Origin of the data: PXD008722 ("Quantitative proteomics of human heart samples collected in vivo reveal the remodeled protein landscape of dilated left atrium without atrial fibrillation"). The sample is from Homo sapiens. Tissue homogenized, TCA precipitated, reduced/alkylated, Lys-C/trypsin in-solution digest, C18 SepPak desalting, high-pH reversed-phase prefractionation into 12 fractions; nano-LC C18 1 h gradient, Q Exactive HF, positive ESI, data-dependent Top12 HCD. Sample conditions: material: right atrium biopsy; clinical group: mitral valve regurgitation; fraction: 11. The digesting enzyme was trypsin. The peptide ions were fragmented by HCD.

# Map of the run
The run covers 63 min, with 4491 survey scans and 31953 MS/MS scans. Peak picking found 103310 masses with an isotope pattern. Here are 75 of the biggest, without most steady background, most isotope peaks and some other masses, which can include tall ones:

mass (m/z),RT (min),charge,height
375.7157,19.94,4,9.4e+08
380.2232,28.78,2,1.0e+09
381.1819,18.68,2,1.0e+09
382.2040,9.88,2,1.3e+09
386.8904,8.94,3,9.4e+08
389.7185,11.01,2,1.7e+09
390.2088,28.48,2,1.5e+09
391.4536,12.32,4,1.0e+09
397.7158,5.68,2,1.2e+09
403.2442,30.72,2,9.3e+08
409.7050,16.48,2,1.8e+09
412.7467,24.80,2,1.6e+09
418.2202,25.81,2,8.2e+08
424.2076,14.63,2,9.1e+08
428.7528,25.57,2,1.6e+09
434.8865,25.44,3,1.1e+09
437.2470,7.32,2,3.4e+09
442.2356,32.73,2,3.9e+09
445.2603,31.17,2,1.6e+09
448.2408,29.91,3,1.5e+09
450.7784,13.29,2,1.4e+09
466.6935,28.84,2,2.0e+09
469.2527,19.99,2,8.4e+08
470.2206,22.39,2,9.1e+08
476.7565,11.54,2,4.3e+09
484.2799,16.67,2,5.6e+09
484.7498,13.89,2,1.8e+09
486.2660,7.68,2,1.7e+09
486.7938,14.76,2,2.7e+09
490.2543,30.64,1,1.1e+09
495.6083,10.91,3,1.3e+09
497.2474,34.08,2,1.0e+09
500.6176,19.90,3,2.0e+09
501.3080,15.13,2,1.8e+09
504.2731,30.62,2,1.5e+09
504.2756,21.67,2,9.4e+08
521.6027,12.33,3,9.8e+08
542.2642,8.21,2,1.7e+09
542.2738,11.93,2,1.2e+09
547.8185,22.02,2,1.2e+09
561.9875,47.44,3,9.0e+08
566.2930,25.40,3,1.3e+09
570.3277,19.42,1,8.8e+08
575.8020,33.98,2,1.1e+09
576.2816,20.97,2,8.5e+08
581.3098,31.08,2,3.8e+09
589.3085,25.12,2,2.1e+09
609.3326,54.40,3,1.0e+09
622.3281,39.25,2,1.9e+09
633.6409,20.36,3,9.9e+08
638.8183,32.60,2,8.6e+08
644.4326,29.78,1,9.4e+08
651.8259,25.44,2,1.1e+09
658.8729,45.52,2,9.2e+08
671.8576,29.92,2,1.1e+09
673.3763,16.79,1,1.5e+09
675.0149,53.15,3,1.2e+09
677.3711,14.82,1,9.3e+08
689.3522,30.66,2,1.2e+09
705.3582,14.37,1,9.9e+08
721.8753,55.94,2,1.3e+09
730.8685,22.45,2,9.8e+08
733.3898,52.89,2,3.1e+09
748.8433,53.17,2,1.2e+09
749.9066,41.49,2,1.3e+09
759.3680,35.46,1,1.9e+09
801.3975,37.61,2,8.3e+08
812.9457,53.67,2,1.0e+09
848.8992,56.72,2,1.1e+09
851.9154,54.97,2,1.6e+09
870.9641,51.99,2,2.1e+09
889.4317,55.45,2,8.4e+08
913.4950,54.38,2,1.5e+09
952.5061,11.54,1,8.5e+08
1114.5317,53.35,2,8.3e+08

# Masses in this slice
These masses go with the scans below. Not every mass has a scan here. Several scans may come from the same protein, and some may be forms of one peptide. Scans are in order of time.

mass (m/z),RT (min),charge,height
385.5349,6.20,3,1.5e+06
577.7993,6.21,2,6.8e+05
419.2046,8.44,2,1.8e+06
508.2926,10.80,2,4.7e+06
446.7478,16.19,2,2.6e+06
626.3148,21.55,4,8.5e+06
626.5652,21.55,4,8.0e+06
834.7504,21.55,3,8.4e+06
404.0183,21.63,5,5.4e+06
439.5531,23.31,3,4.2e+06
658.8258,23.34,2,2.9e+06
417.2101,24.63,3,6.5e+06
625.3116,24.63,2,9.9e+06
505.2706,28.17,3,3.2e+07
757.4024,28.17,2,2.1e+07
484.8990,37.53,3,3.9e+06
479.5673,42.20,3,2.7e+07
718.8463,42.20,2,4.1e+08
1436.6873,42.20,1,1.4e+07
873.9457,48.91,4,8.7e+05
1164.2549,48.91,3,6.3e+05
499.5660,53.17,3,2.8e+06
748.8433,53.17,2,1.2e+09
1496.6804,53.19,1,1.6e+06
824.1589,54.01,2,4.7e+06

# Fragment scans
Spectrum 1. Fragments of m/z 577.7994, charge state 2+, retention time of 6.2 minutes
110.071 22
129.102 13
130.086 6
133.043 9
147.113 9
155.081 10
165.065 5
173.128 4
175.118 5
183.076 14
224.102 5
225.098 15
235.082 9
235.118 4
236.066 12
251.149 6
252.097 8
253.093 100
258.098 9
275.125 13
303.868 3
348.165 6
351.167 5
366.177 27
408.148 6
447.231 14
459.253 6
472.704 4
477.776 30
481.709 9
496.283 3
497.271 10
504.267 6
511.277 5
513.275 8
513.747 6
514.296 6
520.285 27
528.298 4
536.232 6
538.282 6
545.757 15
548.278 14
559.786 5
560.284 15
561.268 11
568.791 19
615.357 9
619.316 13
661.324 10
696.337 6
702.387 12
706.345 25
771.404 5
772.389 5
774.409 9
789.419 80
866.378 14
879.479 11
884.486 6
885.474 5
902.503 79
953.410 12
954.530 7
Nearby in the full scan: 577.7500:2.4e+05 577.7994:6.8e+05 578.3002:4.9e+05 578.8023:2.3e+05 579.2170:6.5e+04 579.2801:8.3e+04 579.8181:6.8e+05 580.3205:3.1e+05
Suggested sequence: N[Deamidated]HLSSRPGASK
ID confidence: very strong
Source protein: Filamin-A-interacting protein 1 (FILIP1, Q7Z7B0)
Fragment assignments: 110.071 [imm(H)], 129.102 [y(1)-H2O], 130.086 [y(1)-NH3], 147.113 [y(1)], 155.081 [int. PG], 225.098 [a(2)], 235.082 [b(2)-H2O], 236.066 [b(2)-NH3], 251.149 [int. HL], 253.093 [b(2)], 348.165 [b(3)-H2O], 366.177 [b(3)], 459.253 [y(5)], 511.277 [y(10)-H2O^2], 520.285 [y(10)^2], 568.791 [p-H2O^2], 615.357 [y(6)], 696.337 [b(6)], 702.387 [y(7)], 771.404 [y(8)-H2O], 772.389 [y(8)-NH3], 789.419 [y(8)], 884.486 [y(9)-H2O], 885.474 [y(9)-NH3], 902.503 [y(9)]

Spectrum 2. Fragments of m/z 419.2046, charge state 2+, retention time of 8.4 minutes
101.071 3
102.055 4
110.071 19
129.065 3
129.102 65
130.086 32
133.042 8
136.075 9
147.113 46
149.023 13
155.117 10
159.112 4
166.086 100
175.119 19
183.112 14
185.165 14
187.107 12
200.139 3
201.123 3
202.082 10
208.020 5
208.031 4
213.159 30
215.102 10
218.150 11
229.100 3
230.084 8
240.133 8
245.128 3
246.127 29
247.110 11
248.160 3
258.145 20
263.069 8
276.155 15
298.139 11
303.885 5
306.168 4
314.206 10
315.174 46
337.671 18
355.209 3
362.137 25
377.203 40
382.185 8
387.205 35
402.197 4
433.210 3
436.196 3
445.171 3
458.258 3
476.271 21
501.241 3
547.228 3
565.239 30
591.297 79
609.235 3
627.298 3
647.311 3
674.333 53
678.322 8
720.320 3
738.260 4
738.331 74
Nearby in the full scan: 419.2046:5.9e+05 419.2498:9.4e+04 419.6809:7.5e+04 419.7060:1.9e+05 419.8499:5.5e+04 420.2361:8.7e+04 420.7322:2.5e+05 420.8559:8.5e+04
Suggested sequence: VM[Oxidation]DVTEK
ID confidence: very strong
Source protein: Filamin-A-interacting protein 1 (FILIP1, Q7Z7B0)
Fragment assignments: 102.055 [imm(E)], 129.102 [y(1)-H2O], 130.086 [y(1)-NH3], 147.113 [y(1)], 183.112 [b(2)-CH4SO], 229.100 [b(2)-H2O], 247.110 [b(2)], 258.145 [y(2)-H2O], 276.155 [y(2)], 298.139 [b(3)-CH4SO], 362.137 [b(3)], 377.203 [y(3)], 387.205 [p-CH4SO^2], 458.258 [y(4)-H2O], 476.271 [y(4)], 591.297 [y(5)], 627.298 [b(6)-CH4SO], 674.333 [y(6)-CH4SO], 720.320 [y(6)-H2O], 738.331 [y(6)]

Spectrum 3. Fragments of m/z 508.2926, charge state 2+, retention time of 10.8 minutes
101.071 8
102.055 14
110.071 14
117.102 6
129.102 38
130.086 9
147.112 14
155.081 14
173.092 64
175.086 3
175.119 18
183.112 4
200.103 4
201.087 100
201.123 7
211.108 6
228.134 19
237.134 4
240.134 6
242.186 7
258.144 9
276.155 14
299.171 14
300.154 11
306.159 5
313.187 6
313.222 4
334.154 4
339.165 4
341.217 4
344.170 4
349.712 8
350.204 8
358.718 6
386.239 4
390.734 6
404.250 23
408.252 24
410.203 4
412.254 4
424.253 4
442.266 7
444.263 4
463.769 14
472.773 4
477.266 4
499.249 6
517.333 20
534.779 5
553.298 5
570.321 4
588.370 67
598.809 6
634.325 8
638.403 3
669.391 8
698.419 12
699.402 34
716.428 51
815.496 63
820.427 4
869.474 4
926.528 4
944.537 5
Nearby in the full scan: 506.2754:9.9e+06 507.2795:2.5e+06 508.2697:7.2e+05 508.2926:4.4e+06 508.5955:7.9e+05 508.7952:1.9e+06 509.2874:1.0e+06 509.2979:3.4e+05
Suggested sequence: AEVQALKEK
ID confidence: very strong
Source protein: Filamin-A-interacting protein 1 (FILIP1, Q7Z7B0)
Fragment assignments: 101.071 [imm(Q)], 102.055 [imm(E)], 129.102 [y(1)-H2O], 130.086 [y(1)-NH3], 147.112 [y(1)], 173.092 [a(2)], 200.103 [int. QA], 201.087 [b(2)], 228.134 [int. VQ], 242.186 [int. LK], 258.144 [y(2)-H2O], 276.155 [y(2)], 299.171 [int. VQA], 300.154 [b(3)], 313.187 [int. QAL], 313.222 [int. ALK], 349.712 [y(6)-H2O^2], 350.204 [y(6)-NH3^2], 358.718 [y(6)^2], 386.239 [y(3)-H2O], 404.250 [y(3)], 408.252 [y(7)^2], 410.203 [b(4)-H2O], 412.254 [int. VQAL], 442.266 [int. ALKE], 463.769 [y(8)-H2O^2], 472.773 [y(8)^2], 499.249 [b(5)], 517.333 [y(4)], 588.370 [y(5)], 698.419 [y(6)-H2O], 699.402 [y(6)-NH3], 716.428 [y(6)], 815.496 [y(7)], 869.474 [b(8)], 926.528 [y(8)-H2O], 944.537 [y(8)]

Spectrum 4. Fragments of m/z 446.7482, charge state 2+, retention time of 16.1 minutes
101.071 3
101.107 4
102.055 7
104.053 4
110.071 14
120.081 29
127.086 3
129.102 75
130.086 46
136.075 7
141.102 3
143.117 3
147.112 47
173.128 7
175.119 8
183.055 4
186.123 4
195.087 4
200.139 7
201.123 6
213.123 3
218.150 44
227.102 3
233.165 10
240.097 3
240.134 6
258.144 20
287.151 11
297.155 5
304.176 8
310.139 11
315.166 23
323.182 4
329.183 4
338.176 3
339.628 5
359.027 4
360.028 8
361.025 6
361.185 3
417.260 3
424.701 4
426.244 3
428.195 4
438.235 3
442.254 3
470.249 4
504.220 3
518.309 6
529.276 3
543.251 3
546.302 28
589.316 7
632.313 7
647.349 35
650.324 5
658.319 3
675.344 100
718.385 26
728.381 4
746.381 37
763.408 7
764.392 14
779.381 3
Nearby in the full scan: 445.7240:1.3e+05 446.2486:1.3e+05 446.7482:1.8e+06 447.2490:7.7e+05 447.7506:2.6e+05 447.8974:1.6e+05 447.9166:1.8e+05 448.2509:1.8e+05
Suggested sequence: FRLEEAK
ID confidence: very strong
Source protein: Filamin-A-interacting protein 1 (FILIP1, Q7Z7B0)
Fragment assignments: 101.107 [imm(K)], 102.055 [imm(E)], 120.081 [imm(F)], 129.102 [y(1)-H2O], 130.086 [y(1)-NH3], 147.112 [y(1)], 200.139 [y(2)-H2O], 201.123 [y(2)-NH3], 218.150 [y(2)], 287.151 [b(2)-NH3], 304.176 [b(2)], 329.183 [y(3)-H2O], 338.176 [b(5)^2], 417.260 [b(3)], 438.235 [p-NH3^2], 518.309 [a(4)], 529.276 [b(4)-NH3], 546.302 [b(4)], 589.316 [y(5)], 647.349 [a(5)], 658.319 [b(5)-NH3], 675.344 [b(5)], 718.385 [a(6)], 746.381 [b(6)]

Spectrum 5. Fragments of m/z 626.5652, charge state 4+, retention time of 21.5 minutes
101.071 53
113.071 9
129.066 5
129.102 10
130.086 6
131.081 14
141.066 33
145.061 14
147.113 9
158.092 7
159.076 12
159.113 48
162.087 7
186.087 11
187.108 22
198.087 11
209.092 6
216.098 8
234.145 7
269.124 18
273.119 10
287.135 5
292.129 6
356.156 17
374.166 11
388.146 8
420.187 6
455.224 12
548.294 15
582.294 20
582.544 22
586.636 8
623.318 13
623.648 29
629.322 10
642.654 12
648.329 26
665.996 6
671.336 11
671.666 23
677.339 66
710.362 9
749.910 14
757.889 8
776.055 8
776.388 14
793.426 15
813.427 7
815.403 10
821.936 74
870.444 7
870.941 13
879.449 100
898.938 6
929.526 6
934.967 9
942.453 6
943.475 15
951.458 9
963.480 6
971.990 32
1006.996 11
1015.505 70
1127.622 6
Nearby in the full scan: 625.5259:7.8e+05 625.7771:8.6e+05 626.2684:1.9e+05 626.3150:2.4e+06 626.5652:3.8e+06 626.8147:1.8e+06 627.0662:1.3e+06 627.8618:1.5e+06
Suggested sequence: GTQSVSGQDGSSQRPTPTRIPMSK with an M+1 precursor
ID confidence: very strong
Source protein: Filamin-A-interacting protein 1 (FILIP1, Q7Z7B0)
Fragment assignments: 101.071 [imm(Q)], 129.102 [y(1)-H2O], 130.086 [y(1)-NH3], 131.081 [a(2)], 141.066 [b(2)-H2O], 145.061 [int. SG], 147.113 [y(1)], 158.092 [int. GQ-CO], 159.076 [b(2)], 159.113 [int. SV-CO], 186.087 [int. GQ], 187.108 [int. SV], 198.087 [int. QS-H2O], 216.098 [int. QS], 234.145 [y(2)], 269.124 [b(3)-H2O], 273.119 [int. SGQ], 287.135 [b(3)], 356.156 [b(4)-H2O], 374.166 [b(4)], 388.146 [int. SGQD], 455.224 [b(5)-H2O], 548.294 [y(15)^3], 586.636 [y(16)^3], 629.322 [y(17)^3], 648.329 [y(18)^3], 677.339 [y(19)^3], 710.362 [y(20)^3], 749.910 [y(13)^2], 793.426 [y(14)^2], 813.427 [y(15)-NH3^2], 821.936 [y(15)^2], 870.444 [y(16)-H2O^2], 870.941 [y(16)-NH3^2], 879.449 [y(16)^2], 929.526 [y(8)], 934.967 [y(17)-NH3^2], 943.475 [y(17)^2], 963.480 [y(18)-NH3^2], 971.990 [y(18)^2], 1006.996 [y(19)-NH3^2], 1015.505 [y(19)^2], 1127.622 [y(10)]

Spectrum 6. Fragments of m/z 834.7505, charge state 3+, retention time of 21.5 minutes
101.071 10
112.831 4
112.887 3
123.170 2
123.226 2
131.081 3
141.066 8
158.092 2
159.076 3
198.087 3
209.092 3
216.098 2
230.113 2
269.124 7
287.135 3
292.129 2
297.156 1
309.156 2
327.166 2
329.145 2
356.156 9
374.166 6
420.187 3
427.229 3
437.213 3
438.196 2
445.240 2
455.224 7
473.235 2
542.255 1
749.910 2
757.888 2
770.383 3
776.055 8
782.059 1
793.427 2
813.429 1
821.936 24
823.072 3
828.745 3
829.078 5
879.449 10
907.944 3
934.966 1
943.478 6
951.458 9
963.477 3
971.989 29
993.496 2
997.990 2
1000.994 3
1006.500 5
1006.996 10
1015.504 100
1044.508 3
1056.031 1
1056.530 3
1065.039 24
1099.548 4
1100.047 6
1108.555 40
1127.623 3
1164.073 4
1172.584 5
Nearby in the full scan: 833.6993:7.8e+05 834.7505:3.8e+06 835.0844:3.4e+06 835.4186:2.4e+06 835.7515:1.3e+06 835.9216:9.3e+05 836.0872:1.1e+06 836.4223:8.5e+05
Suggested sequence: GTQSVSGQDGSSQRPTPTRIPMSK
ID confidence: strong
Source protein: Filamin-A-interacting protein 1 (FILIP1, Q7Z7B0)
Fragment assignments: 101.071 [imm(Q)], 131.081 [a(2)], 141.066 [b(2)-H2O], 159.076 [b(2)], 198.087 [int. QS-H2O], 216.098 [int. QS], 230.113 [int. TQ], 269.124 [b(3)-H2O], 287.135 [b(3)], 356.156 [b(4)-H2O], 374.166 [b(4)], 445.240 [a(5)], 455.224 [b(5)-H2O], 473.235 [b(5)], 542.255 [b(6)-H2O], 749.910 [y(13)^2], 782.059 [y(22)^3], 793.427 [y(14)^2], 813.429 [y(15)-NH3^2], 821.936 [y(15)^2], 828.745 [p-H2O^3], 829.078 [p-NH3^3], 879.449 [y(16)^2], 934.966 [y(17)-NH3^2], 943.478 [y(17)^2], 963.477 [y(18)-NH3^2], 971.989 [y(18)^2], 1006.500 [y(19)-H2O^2], 1006.996 [y(19)-NH3^2], 1015.504 [y(19)^2], 1056.031 [y(20)-H2O^2], 1056.530 [y(20)-NH3^2], 1065.039 [y(20)^2], 1099.548 [y(21)-H2O^2], 1100.047 [y(21)-NH3^2], 1108.555 [y(21)^2], 1127.623 [y(10)], 1164.073 [y(22)-NH3^2], 1172.584 [y(22)^2]

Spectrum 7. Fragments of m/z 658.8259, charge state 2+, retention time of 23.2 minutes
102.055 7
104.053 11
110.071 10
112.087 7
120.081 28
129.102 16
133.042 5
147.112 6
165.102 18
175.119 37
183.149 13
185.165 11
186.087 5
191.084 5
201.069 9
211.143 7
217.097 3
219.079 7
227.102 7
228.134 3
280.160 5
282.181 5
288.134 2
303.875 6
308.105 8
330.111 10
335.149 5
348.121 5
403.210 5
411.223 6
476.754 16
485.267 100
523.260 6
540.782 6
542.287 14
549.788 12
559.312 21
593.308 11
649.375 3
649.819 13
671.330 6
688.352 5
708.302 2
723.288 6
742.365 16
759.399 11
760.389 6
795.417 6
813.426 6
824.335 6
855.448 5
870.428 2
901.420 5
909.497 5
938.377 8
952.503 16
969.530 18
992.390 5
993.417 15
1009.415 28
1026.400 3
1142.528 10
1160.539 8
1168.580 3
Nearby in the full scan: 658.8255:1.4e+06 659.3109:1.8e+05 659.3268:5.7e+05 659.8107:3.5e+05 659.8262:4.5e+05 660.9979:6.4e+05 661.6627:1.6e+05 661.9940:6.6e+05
Suggested sequence: MSEPIAEPMRR
ID confidence: very strong
Source protein: Hormone-sensitive lipase (LIPE, Q05469)
Fragment assignments: 102.055 [imm(E)], 104.053 [imm(M)], 112.087 [imm(R-NH3)], 175.119 [y(1)], 183.149 [int. PI-CO], 191.084 [a(2)], 201.069 [b(2)-H2O], 211.143 [int. PI], 219.079 [b(2)], 227.102 [int. EP], 282.181 [int. PIA], 330.111 [b(3)-H2O], 348.121 [b(3)], 411.223 [int. EPIA], 476.754 [y(8)-NH3^2], 485.267 [y(8)^2], 540.782 [y(9)-H2O^2], 542.287 [y(4)-NH3], 549.788 [y(9)^2], 559.312 [y(4)], 593.308 [y(10)^2], 649.819 [p-H2O^2], 671.330 [y(5)-NH3], 688.352 [y(5)], 742.365 [y(6)-NH3], 855.448 [y(7)-NH3], 952.503 [y(8)-NH3], 969.530 [y(8)], 1142.528 [b(10)], 1168.580 [y(10)-NH3]

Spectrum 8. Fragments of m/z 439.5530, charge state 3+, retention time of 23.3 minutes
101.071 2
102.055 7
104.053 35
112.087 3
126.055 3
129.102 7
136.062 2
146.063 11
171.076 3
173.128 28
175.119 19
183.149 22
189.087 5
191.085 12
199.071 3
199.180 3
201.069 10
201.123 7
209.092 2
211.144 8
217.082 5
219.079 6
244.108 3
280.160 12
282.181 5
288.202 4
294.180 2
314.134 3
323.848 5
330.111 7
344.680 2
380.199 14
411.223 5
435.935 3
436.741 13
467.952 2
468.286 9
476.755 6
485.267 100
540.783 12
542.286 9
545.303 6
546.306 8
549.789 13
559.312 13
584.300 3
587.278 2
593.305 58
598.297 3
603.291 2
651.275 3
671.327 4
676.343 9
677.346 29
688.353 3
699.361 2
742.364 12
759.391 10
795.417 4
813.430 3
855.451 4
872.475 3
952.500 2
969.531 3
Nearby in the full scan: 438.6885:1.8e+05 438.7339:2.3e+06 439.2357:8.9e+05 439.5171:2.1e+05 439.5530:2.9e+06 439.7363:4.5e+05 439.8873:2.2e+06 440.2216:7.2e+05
The same neutral mass as scan 7, at another charge and at about the same time. Shared peaks include that scan's b(2), y(1), y(4), y(5), y(8), y(8)^2, y(9)^2 and y(10)^2.
Suggested sequence: MSEPIAEPMRR
ID confidence: very strong
Source protein: Hormone-sensitive lipase (LIPE, Q05469)
Fragment assignments: 102.055 [imm(E)], 104.053 [imm(M)], 112.087 [imm(R-NH3)], 175.119 [y(1)], 183.149 [int. PI-CO], 189.087 [int. SE-CO], 191.085 [a(2)], 199.071 [int. SE-H2O], 201.069 [b(2)-H2O], 211.144 [int. PI], 217.082 [int. SE], 219.079 [b(2)], 280.160 [y(4)^2], 282.181 [int. PIA], 314.134 [int. SEP], 323.848 [y(8)^3], 330.111 [b(3)-H2O], 344.680 [y(5)^2], 380.199 [y(6)^2], 411.223 [int. EPIA], 436.741 [y(7)^2], 476.755 [y(8)-NH3^2], 485.267 [y(8)^2], 540.783 [y(9)-H2O^2], 542.286 [y(4)-NH3], 549.789 [y(9)^2], 559.312 [y(4)], 584.300 [y(10)-H2O^2], 593.305 [y(10)^2], 671.327 [y(5)-NH3], 688.353 [y(5)], 742.364 [y(6)-NH3], 759.391 [y(6)], 855.451 [y(7)-NH3], 872.475 [y(7)], 952.500 [y(8)-NH3], 969.531 [y(8)]

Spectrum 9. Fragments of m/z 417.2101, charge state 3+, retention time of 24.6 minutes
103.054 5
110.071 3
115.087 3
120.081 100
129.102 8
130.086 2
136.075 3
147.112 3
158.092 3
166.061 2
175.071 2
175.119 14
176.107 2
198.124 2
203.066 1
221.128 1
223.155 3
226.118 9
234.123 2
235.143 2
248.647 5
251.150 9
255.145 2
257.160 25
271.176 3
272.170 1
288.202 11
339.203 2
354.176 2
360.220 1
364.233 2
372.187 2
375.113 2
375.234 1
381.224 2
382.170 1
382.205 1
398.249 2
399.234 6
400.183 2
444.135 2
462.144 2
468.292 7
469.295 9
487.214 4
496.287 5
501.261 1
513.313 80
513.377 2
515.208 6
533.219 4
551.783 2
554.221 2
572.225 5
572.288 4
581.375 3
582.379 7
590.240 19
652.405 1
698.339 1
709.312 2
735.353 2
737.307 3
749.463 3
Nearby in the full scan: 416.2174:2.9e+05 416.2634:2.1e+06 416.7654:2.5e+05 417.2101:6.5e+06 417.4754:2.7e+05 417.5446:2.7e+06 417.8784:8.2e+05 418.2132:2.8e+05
Suggested sequence: KSSDDGFPQIR
ID confidence: very strong
Source protein: Sialate O-acetylesterase (SIAE, Q9HAT2)
Fragment assignments: 120.081 [imm(F)], 158.092 [y(1)-NH3], 175.071 [int. SS], 175.119 [y(1)], 198.124 [b(2)-H2O], 203.066 [int. SD], 226.118 [int. PQ], 248.647 [y(4)-NH3^2], 257.160 [y(4)^2], 271.176 [y(2)-NH3], 288.202 [y(2)], 339.203 [int. PQI], 375.113 [int. SDDG], 398.249 [y(3)-H2O], 399.234 [y(3)-NH3], 400.183 [b(4)-H2O], 496.287 [y(4)-NH3], 513.313 [y(4)], 515.208 [b(5)-H2O], 533.219 [b(5)], 572.225 [b(6)-H2O], 590.240 [b(6)], 709.312 [a(7)], 737.307 [b(7)]

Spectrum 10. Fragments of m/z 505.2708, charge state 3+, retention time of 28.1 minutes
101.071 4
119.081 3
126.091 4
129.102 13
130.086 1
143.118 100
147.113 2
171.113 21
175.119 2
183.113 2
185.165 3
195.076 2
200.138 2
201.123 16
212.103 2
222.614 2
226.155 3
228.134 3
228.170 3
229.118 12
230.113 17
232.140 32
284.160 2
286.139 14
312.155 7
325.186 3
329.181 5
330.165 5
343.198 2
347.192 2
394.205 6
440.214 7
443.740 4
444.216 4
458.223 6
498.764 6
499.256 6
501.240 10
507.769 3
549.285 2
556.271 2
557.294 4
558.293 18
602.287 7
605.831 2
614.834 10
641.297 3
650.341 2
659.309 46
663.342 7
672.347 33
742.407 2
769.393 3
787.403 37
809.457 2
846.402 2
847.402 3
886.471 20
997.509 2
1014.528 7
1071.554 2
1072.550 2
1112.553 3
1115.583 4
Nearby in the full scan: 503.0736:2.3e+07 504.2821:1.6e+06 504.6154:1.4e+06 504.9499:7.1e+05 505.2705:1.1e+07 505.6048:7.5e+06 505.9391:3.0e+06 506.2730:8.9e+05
Suggested sequence: GIDLTQVKGTGPDGR
ID confidence: very strong
Source protein: Dihydrolipoyllysine-residue acetyltransferase component of pyruvate dehydrogenase complex, mitochondrial (DLAT, P10515)
Fragment assignments: 101.071 [imm(Q)], 143.118 [a(2)], 171.113 [b(2)], 175.119 [y(1)], 200.138 [int. QV-CO], 201.123 [int. ID-CO], 212.103 [int. TQ-H2O], 222.614 [y(4)^2], 228.134 [int. QV], 228.170 [int. VK], 229.118 [int. ID], 230.113 [int. TQ], 232.140 [y(2)], 286.139 [b(3)], 312.155 [int. DLT-H2O], 325.186 [int. LTQ-H2O], 329.181 [int. TQV], 330.165 [int. DLT], 343.198 [int. LTQ], 394.205 [y(8)^2], 443.740 [y(9)^2], 444.216 [y(4)], 458.223 [int. DLTQ], 499.256 [y(10)-NH3^2], 501.240 [y(5)], 507.769 [y(10)^2], 549.285 [y(11)-H2O^2], 558.293 [y(11)^2], 602.287 [y(6)], 605.831 [y(12)-H2O^2], 614.834 [y(12)^2], 641.297 [y(7)-H2O], 659.309 [y(7)], 663.342 [y(13)-H2O^2], 672.347 [y(13)^2], 769.393 [y(8)-H2O], 787.403 [y(8)], 886.471 [y(9)], 997.509 [y(10)-NH3], 1014.528 [y(10)], 1115.583 [y(11)]

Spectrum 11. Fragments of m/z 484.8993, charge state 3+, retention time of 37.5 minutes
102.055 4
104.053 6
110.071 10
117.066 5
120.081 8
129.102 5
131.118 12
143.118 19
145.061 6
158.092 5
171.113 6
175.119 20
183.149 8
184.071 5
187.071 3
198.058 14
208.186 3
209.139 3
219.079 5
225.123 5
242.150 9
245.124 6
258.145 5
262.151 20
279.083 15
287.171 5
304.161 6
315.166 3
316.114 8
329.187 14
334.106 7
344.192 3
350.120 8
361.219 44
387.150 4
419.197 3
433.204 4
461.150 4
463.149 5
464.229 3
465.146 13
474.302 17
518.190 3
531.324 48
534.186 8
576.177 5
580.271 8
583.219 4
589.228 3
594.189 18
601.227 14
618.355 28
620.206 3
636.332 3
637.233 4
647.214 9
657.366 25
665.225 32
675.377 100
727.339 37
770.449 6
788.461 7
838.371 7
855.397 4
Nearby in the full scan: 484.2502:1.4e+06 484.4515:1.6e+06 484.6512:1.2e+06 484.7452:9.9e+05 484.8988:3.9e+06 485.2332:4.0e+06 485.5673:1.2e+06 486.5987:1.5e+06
Suggested sequence: M[Oxidation]MADEALGSGLVSR
ID confidence: moderate
Not ruled out: MM[Oxidation]ADEALGSGLVSR (very weak)
The doubt is over which residue is modified.
Source protein: Delta(3,5)-Delta(2,4)-dienoyl-CoA isomerase, mitochondrial (ECH1, Q13011)
Fragment assignments for the first candidate: 102.055 [imm(E)], 104.053 [imm(M)], 117.066 [int. GS-CO], 143.118 [int. LG-CO], 145.061 [int. GS], 158.092 [y(1)-NH3], 171.113 [int. LG], 175.119 [y(1)], 187.071 [int. AD], 242.150 [int. ALG], 245.124 [y(2)-NH3], 258.145 [int. LGS], 262.151 [y(2)], 279.083 [b(2)], 315.166 [int. LGSG], 316.114 [int. ADE], 329.187 [y(7)-H2O^2], 344.192 [y(3)-NH3], 350.120 [b(3)], 361.219 [y(3)], 387.150 [int. ADEA], 465.146 [b(4)], 474.302 [y(4)], 531.324 [y(5)], 576.177 [b(5)-H2O], 594.189 [b(5)], 601.227 [b(6)-CH4SO], 618.355 [y(6)], 637.233 [a(6)], 647.214 [b(6)-H2O], 657.366 [y(7)-H2O], 665.225 [b(6)], 675.377 [y(7)], 770.449 [y(8)-H2O], 788.461 [y(8)]

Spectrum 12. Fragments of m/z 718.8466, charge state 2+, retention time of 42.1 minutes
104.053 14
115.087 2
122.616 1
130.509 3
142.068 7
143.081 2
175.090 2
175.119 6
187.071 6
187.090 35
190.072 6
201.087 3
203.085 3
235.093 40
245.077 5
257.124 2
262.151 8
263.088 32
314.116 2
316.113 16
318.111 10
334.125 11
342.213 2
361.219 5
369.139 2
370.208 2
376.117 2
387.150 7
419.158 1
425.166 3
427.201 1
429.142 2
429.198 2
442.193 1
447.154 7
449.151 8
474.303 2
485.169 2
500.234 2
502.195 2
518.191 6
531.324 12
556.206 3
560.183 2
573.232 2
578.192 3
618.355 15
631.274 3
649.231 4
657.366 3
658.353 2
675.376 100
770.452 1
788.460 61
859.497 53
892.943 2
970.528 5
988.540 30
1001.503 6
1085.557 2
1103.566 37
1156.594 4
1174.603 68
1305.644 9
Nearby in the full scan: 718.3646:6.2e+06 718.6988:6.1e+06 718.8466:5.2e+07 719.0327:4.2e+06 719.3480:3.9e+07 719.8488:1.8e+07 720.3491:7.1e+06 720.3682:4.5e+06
Suggested sequence: MMADEALGSGLVSR
ID confidence: very strong
Source protein: Delta(3,5)-Delta(2,4)-dienoyl-CoA isomerase, mitochondrial (ECH1, Q13011)
Fragment assignments: 104.053 [imm(M)], 175.090 [int. MA-CO], 175.119 [y(1)], 187.071 [int. AD], 201.087 [int. EA], 203.085 [int. MA], 235.093 [a(2)], 245.077 [b(2)-H2O], 262.151 [y(2)], 263.088 [b(2)], 316.113 [b(3)-H2O], 318.111 [int. MAD], 334.125 [b(3)], 361.219 [y(3)], 387.150 [int. ADEA], 429.198 [int. DEAL], 447.154 [int. MADE], 449.151 [b(4)], 474.303 [y(4)], 531.324 [y(5)], 560.183 [b(5)-H2O], 578.192 [b(5)], 618.355 [y(6)], 649.231 [b(6)], 657.366 [y(7)-H2O], 658.353 [y(7)-NH3], 675.376 [y(7)], 770.452 [y(8)-H2O], 788.460 [y(8)], 859.497 [y(9)], 970.528 [y(10)-H2O], 988.540 [y(10)], 1085.557 [y(11)-H2O], 1103.566 [y(11)], 1156.594 [y(12)-H2O], 1174.603 [y(12)], 1305.644 [y(13)]

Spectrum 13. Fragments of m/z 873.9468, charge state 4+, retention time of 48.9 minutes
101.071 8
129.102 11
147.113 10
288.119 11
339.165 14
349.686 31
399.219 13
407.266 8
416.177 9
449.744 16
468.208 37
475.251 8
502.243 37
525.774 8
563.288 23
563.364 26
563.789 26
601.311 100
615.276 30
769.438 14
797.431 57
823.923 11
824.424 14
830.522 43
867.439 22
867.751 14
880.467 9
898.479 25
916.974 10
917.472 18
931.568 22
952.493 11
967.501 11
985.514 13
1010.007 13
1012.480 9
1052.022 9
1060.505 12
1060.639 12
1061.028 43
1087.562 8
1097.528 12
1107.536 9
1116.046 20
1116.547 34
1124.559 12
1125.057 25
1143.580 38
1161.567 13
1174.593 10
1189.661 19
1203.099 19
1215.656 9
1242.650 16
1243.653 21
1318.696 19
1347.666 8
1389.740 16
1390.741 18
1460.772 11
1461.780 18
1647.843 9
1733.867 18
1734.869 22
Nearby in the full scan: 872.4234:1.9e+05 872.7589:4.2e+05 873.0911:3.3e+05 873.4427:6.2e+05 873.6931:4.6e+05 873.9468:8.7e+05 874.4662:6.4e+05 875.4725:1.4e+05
Suggested sequence: RMVDVPVTSTGVQTDAVSGEAAEEETPAVFIRK with an M+3 precursor
ID confidence: very strong
Source protein: Filamin-A-interacting protein 1 (FILIP1, Q7Z7B0)
Fragment assignments: 101.071 [imm(Q)], 129.102 [y(1)-H2O], 147.113 [y(1)], 288.119 [int. TDA], 349.686 [b(6)^2], 399.219 [b(7)^2], 416.177 [int. QTDA], 449.744 [b(8)^2], 502.243 [b(4)], 563.288 [b(11)-H2O^2], 563.364 [y(4)], 563.789 [b(11)-H2O^2 iso1], 601.311 [b(5)], 769.438 [a(7)], 797.431 [b(7)], 823.923 [y(15)^2], 824.424 [y(15)^2 iso1], 830.522 [y(7)], 867.439 [y(16)^2], 880.467 [b(8)-H2O], 898.479 [b(8)], 916.974 [y(17)^2], 917.472 [y(17)^2 iso1], 931.568 [y(8)], 952.493 [y(18)^2], 967.501 [b(9)-H2O], 985.514 [b(9)], 1010.007 [y(19)^2], 1052.022 [y(20)-NH3^2], 1116.046 [y(21)-NH3^2], 1116.547 [y(21)-NH3^2 iso1], 1124.559 [y(21)^2], 1125.057 [y(21)^2 iso1], 1143.580 [b(11)], 1189.661 [y(10)], 1242.650 [b(12)], 1243.653 [b(12) iso1], 1318.696 [y(11)], 1389.740 [y(12)], 1390.741 [y(12) iso1], 1460.772 [y(13)], 1461.780 [y(13) iso1], 1733.867 [y(16)], 1734.869 [y(16) iso1]

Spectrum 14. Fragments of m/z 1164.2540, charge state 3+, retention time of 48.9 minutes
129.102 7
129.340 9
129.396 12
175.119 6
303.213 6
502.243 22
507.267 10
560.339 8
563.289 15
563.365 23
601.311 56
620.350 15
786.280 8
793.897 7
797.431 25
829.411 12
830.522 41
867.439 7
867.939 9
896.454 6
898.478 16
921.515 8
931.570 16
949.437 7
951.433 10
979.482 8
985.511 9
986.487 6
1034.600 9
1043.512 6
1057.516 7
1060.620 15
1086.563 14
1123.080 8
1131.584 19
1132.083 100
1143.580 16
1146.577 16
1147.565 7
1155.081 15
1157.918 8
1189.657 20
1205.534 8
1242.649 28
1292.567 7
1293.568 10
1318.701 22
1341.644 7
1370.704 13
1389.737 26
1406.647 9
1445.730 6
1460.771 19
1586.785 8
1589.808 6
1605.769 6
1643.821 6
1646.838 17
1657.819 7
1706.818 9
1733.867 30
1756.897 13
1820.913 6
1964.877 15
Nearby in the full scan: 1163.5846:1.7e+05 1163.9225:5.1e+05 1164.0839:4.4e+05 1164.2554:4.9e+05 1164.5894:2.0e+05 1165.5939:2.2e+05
Suggested sequence: RMVDVPVTSTGVQTDAVSGEAAEEETPAVFIRK with an M+1 precursor
ID confidence: very strong
Source protein: Filamin-A-interacting protein 1 (FILIP1, Q7Z7B0)
Fragment assignments: 129.102 [y(1)-H2O], 303.213 [y(2)], 502.243 [b(4)], 563.289 [b(11)-H2O^2], 563.365 [y(4)], 601.311 [b(5)], 793.897 [b(15)^2], 797.431 [b(7)], 829.411 [b(16)^2], 830.522 [y(7)], 867.439 [y(16)^2], 867.939 [y(16)^2 iso1], 898.478 [b(8)], 931.570 [y(8)], 985.511 [b(9)], 1060.620 [y(9)], 1086.563 [b(10)], 1143.580 [b(11)], 1157.918 [p-H2O^3], 1189.657 [y(10)], 1242.649 [b(12)], 1318.701 [y(11)], 1370.704 [b(13)], 1389.737 [y(12)], 1460.771 [y(13)], 1586.785 [b(15)], 1589.808 [y(14)], 1646.838 [y(15)], 1657.819 [b(16)], 1733.867 [y(16)], 1756.897 [b(17)]

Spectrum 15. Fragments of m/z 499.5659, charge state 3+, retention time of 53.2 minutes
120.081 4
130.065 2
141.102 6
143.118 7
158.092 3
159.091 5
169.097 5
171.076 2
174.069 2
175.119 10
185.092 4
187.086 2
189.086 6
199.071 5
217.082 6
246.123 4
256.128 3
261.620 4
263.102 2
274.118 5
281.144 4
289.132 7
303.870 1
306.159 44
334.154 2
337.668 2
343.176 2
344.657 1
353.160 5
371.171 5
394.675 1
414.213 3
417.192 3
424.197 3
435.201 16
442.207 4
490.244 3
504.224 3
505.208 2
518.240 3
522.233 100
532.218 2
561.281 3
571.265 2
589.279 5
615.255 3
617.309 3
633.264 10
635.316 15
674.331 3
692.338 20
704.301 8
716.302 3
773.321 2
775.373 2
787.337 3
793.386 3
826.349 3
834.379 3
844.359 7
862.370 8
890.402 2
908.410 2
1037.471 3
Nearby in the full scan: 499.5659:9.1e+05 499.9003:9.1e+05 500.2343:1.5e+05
Suggested sequence: APSWFDTGLSEMR
ID confidence: very strong
Source protein: Alpha-crystallin B chain (CRYAB, P02511)
Fragment assignments: 120.081 [imm(F)], 141.102 [a(2)], 158.092 [y(1)-NH3], 159.091 [imm(W)], 169.097 [b(2)], 175.119 [y(1)], 185.092 [int. PS], 189.086 [int. DT-CO], 199.071 [int. DT-H2O], 217.082 [int. DT], 246.123 [int. SW-CO], 256.128 [b(3)], 261.620 [y(4)^2], 263.102 [int. FD], 274.118 [int. SW], 289.132 [y(2)-NH3], 306.159 [y(2)], 334.154 [int. WF], 337.668 [y(6)-H2O^2], 353.160 [int. PSW-H2O], 371.171 [int. PSW], 414.213 [a(4)], 417.192 [y(3)-H2O], 424.197 [b(4)-H2O], 435.201 [y(3)], 442.207 [b(4)], 504.224 [y(4)-H2O], 505.208 [y(4)-NH3], 518.240 [int. PSWF], 522.233 [y(4)], 561.281 [a(5)], 571.265 [b(5)-H2O], 589.279 [b(5)], 617.309 [y(5)-H2O], 633.264 [int. PSWFD], 635.316 [y(5)], 674.331 [y(6)-H2O], 692.338 [y(6)], 704.301 [b(6)], 775.373 [y(7)-H2O], 787.337 [b(7)-H2O], 793.386 [y(7)], 834.379 [a(8)], 844.359 [b(8)-H2O], 862.370 [b(8)], 890.402 [y(8)-H2O], 908.410 [y(8)], 1037.471 [y(9)-H2O]

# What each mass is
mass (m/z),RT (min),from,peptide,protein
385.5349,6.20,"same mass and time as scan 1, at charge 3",N[Deamidated]HLSSRPGASK,FILIP1
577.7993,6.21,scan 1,N[Deamidated]HLSSRPGASK,FILIP1
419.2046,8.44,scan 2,VM[Oxidation]DVTEK,FILIP1
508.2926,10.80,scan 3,AEVQALKEK,FILIP1
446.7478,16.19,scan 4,FRLEEAK,FILIP1
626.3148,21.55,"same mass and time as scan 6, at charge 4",GTQSVSGQDGSSQRPTPTRIPMSK,FILIP1
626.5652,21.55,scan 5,GTQSVSGQDGSSQRPTPTRIPMSK with an M+1 precursor,FILIP1
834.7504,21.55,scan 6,GTQSVSGQDGSSQRPTPTRIPMSK,FILIP1
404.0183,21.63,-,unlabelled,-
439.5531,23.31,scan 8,MSEPIAEPMRR,LIPE
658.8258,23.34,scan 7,MSEPIAEPMRR,LIPE
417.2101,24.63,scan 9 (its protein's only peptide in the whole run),KSSDDGFPQIR,SIAE (rests on one peptide)
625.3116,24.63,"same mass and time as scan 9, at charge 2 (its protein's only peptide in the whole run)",KSSDDGFPQIR,SIAE (rests on one peptide)
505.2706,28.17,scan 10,GIDLTQVKGTGPDGR,DLAT
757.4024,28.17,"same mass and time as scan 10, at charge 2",GIDLTQVKGTGPDGR,DLAT
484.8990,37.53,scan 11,M[Oxidation]MADEALGSGLVSR (site uncertain),ECH1
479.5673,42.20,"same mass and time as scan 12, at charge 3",MMADEALGSGLVSR,ECH1
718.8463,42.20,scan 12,MMADEALGSGLVSR,ECH1
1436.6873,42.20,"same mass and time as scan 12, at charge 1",MMADEALGSGLVSR,ECH1
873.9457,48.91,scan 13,RMVDVPVTSTGVQTDAVSGEAAEEETPAVFIRK with an M+3 precursor,FILIP1
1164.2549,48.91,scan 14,RMVDVPVTSTGVQTDAVSGEAAEEETPAVFIRK with an M+1 precursor,FILIP1
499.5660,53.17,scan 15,APSWFDTGLSEMR,CRYAB
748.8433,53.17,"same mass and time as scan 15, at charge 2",APSWFDTGLSEMR,CRYAB
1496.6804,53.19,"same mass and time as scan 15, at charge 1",APSWFDTGLSEMR,CRYAB
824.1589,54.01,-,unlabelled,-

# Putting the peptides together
- Scans 1, 2, 3, 4, 5, 6, 13 and 14: 6 peptides of Filamin-A-interacting protein 1 (FILIP1, Q7Z7B0). These scans cover residues 540-546, 710-716, 722-730, 794-826, 1114-1124 and 1141-1164 of its 1213 residues.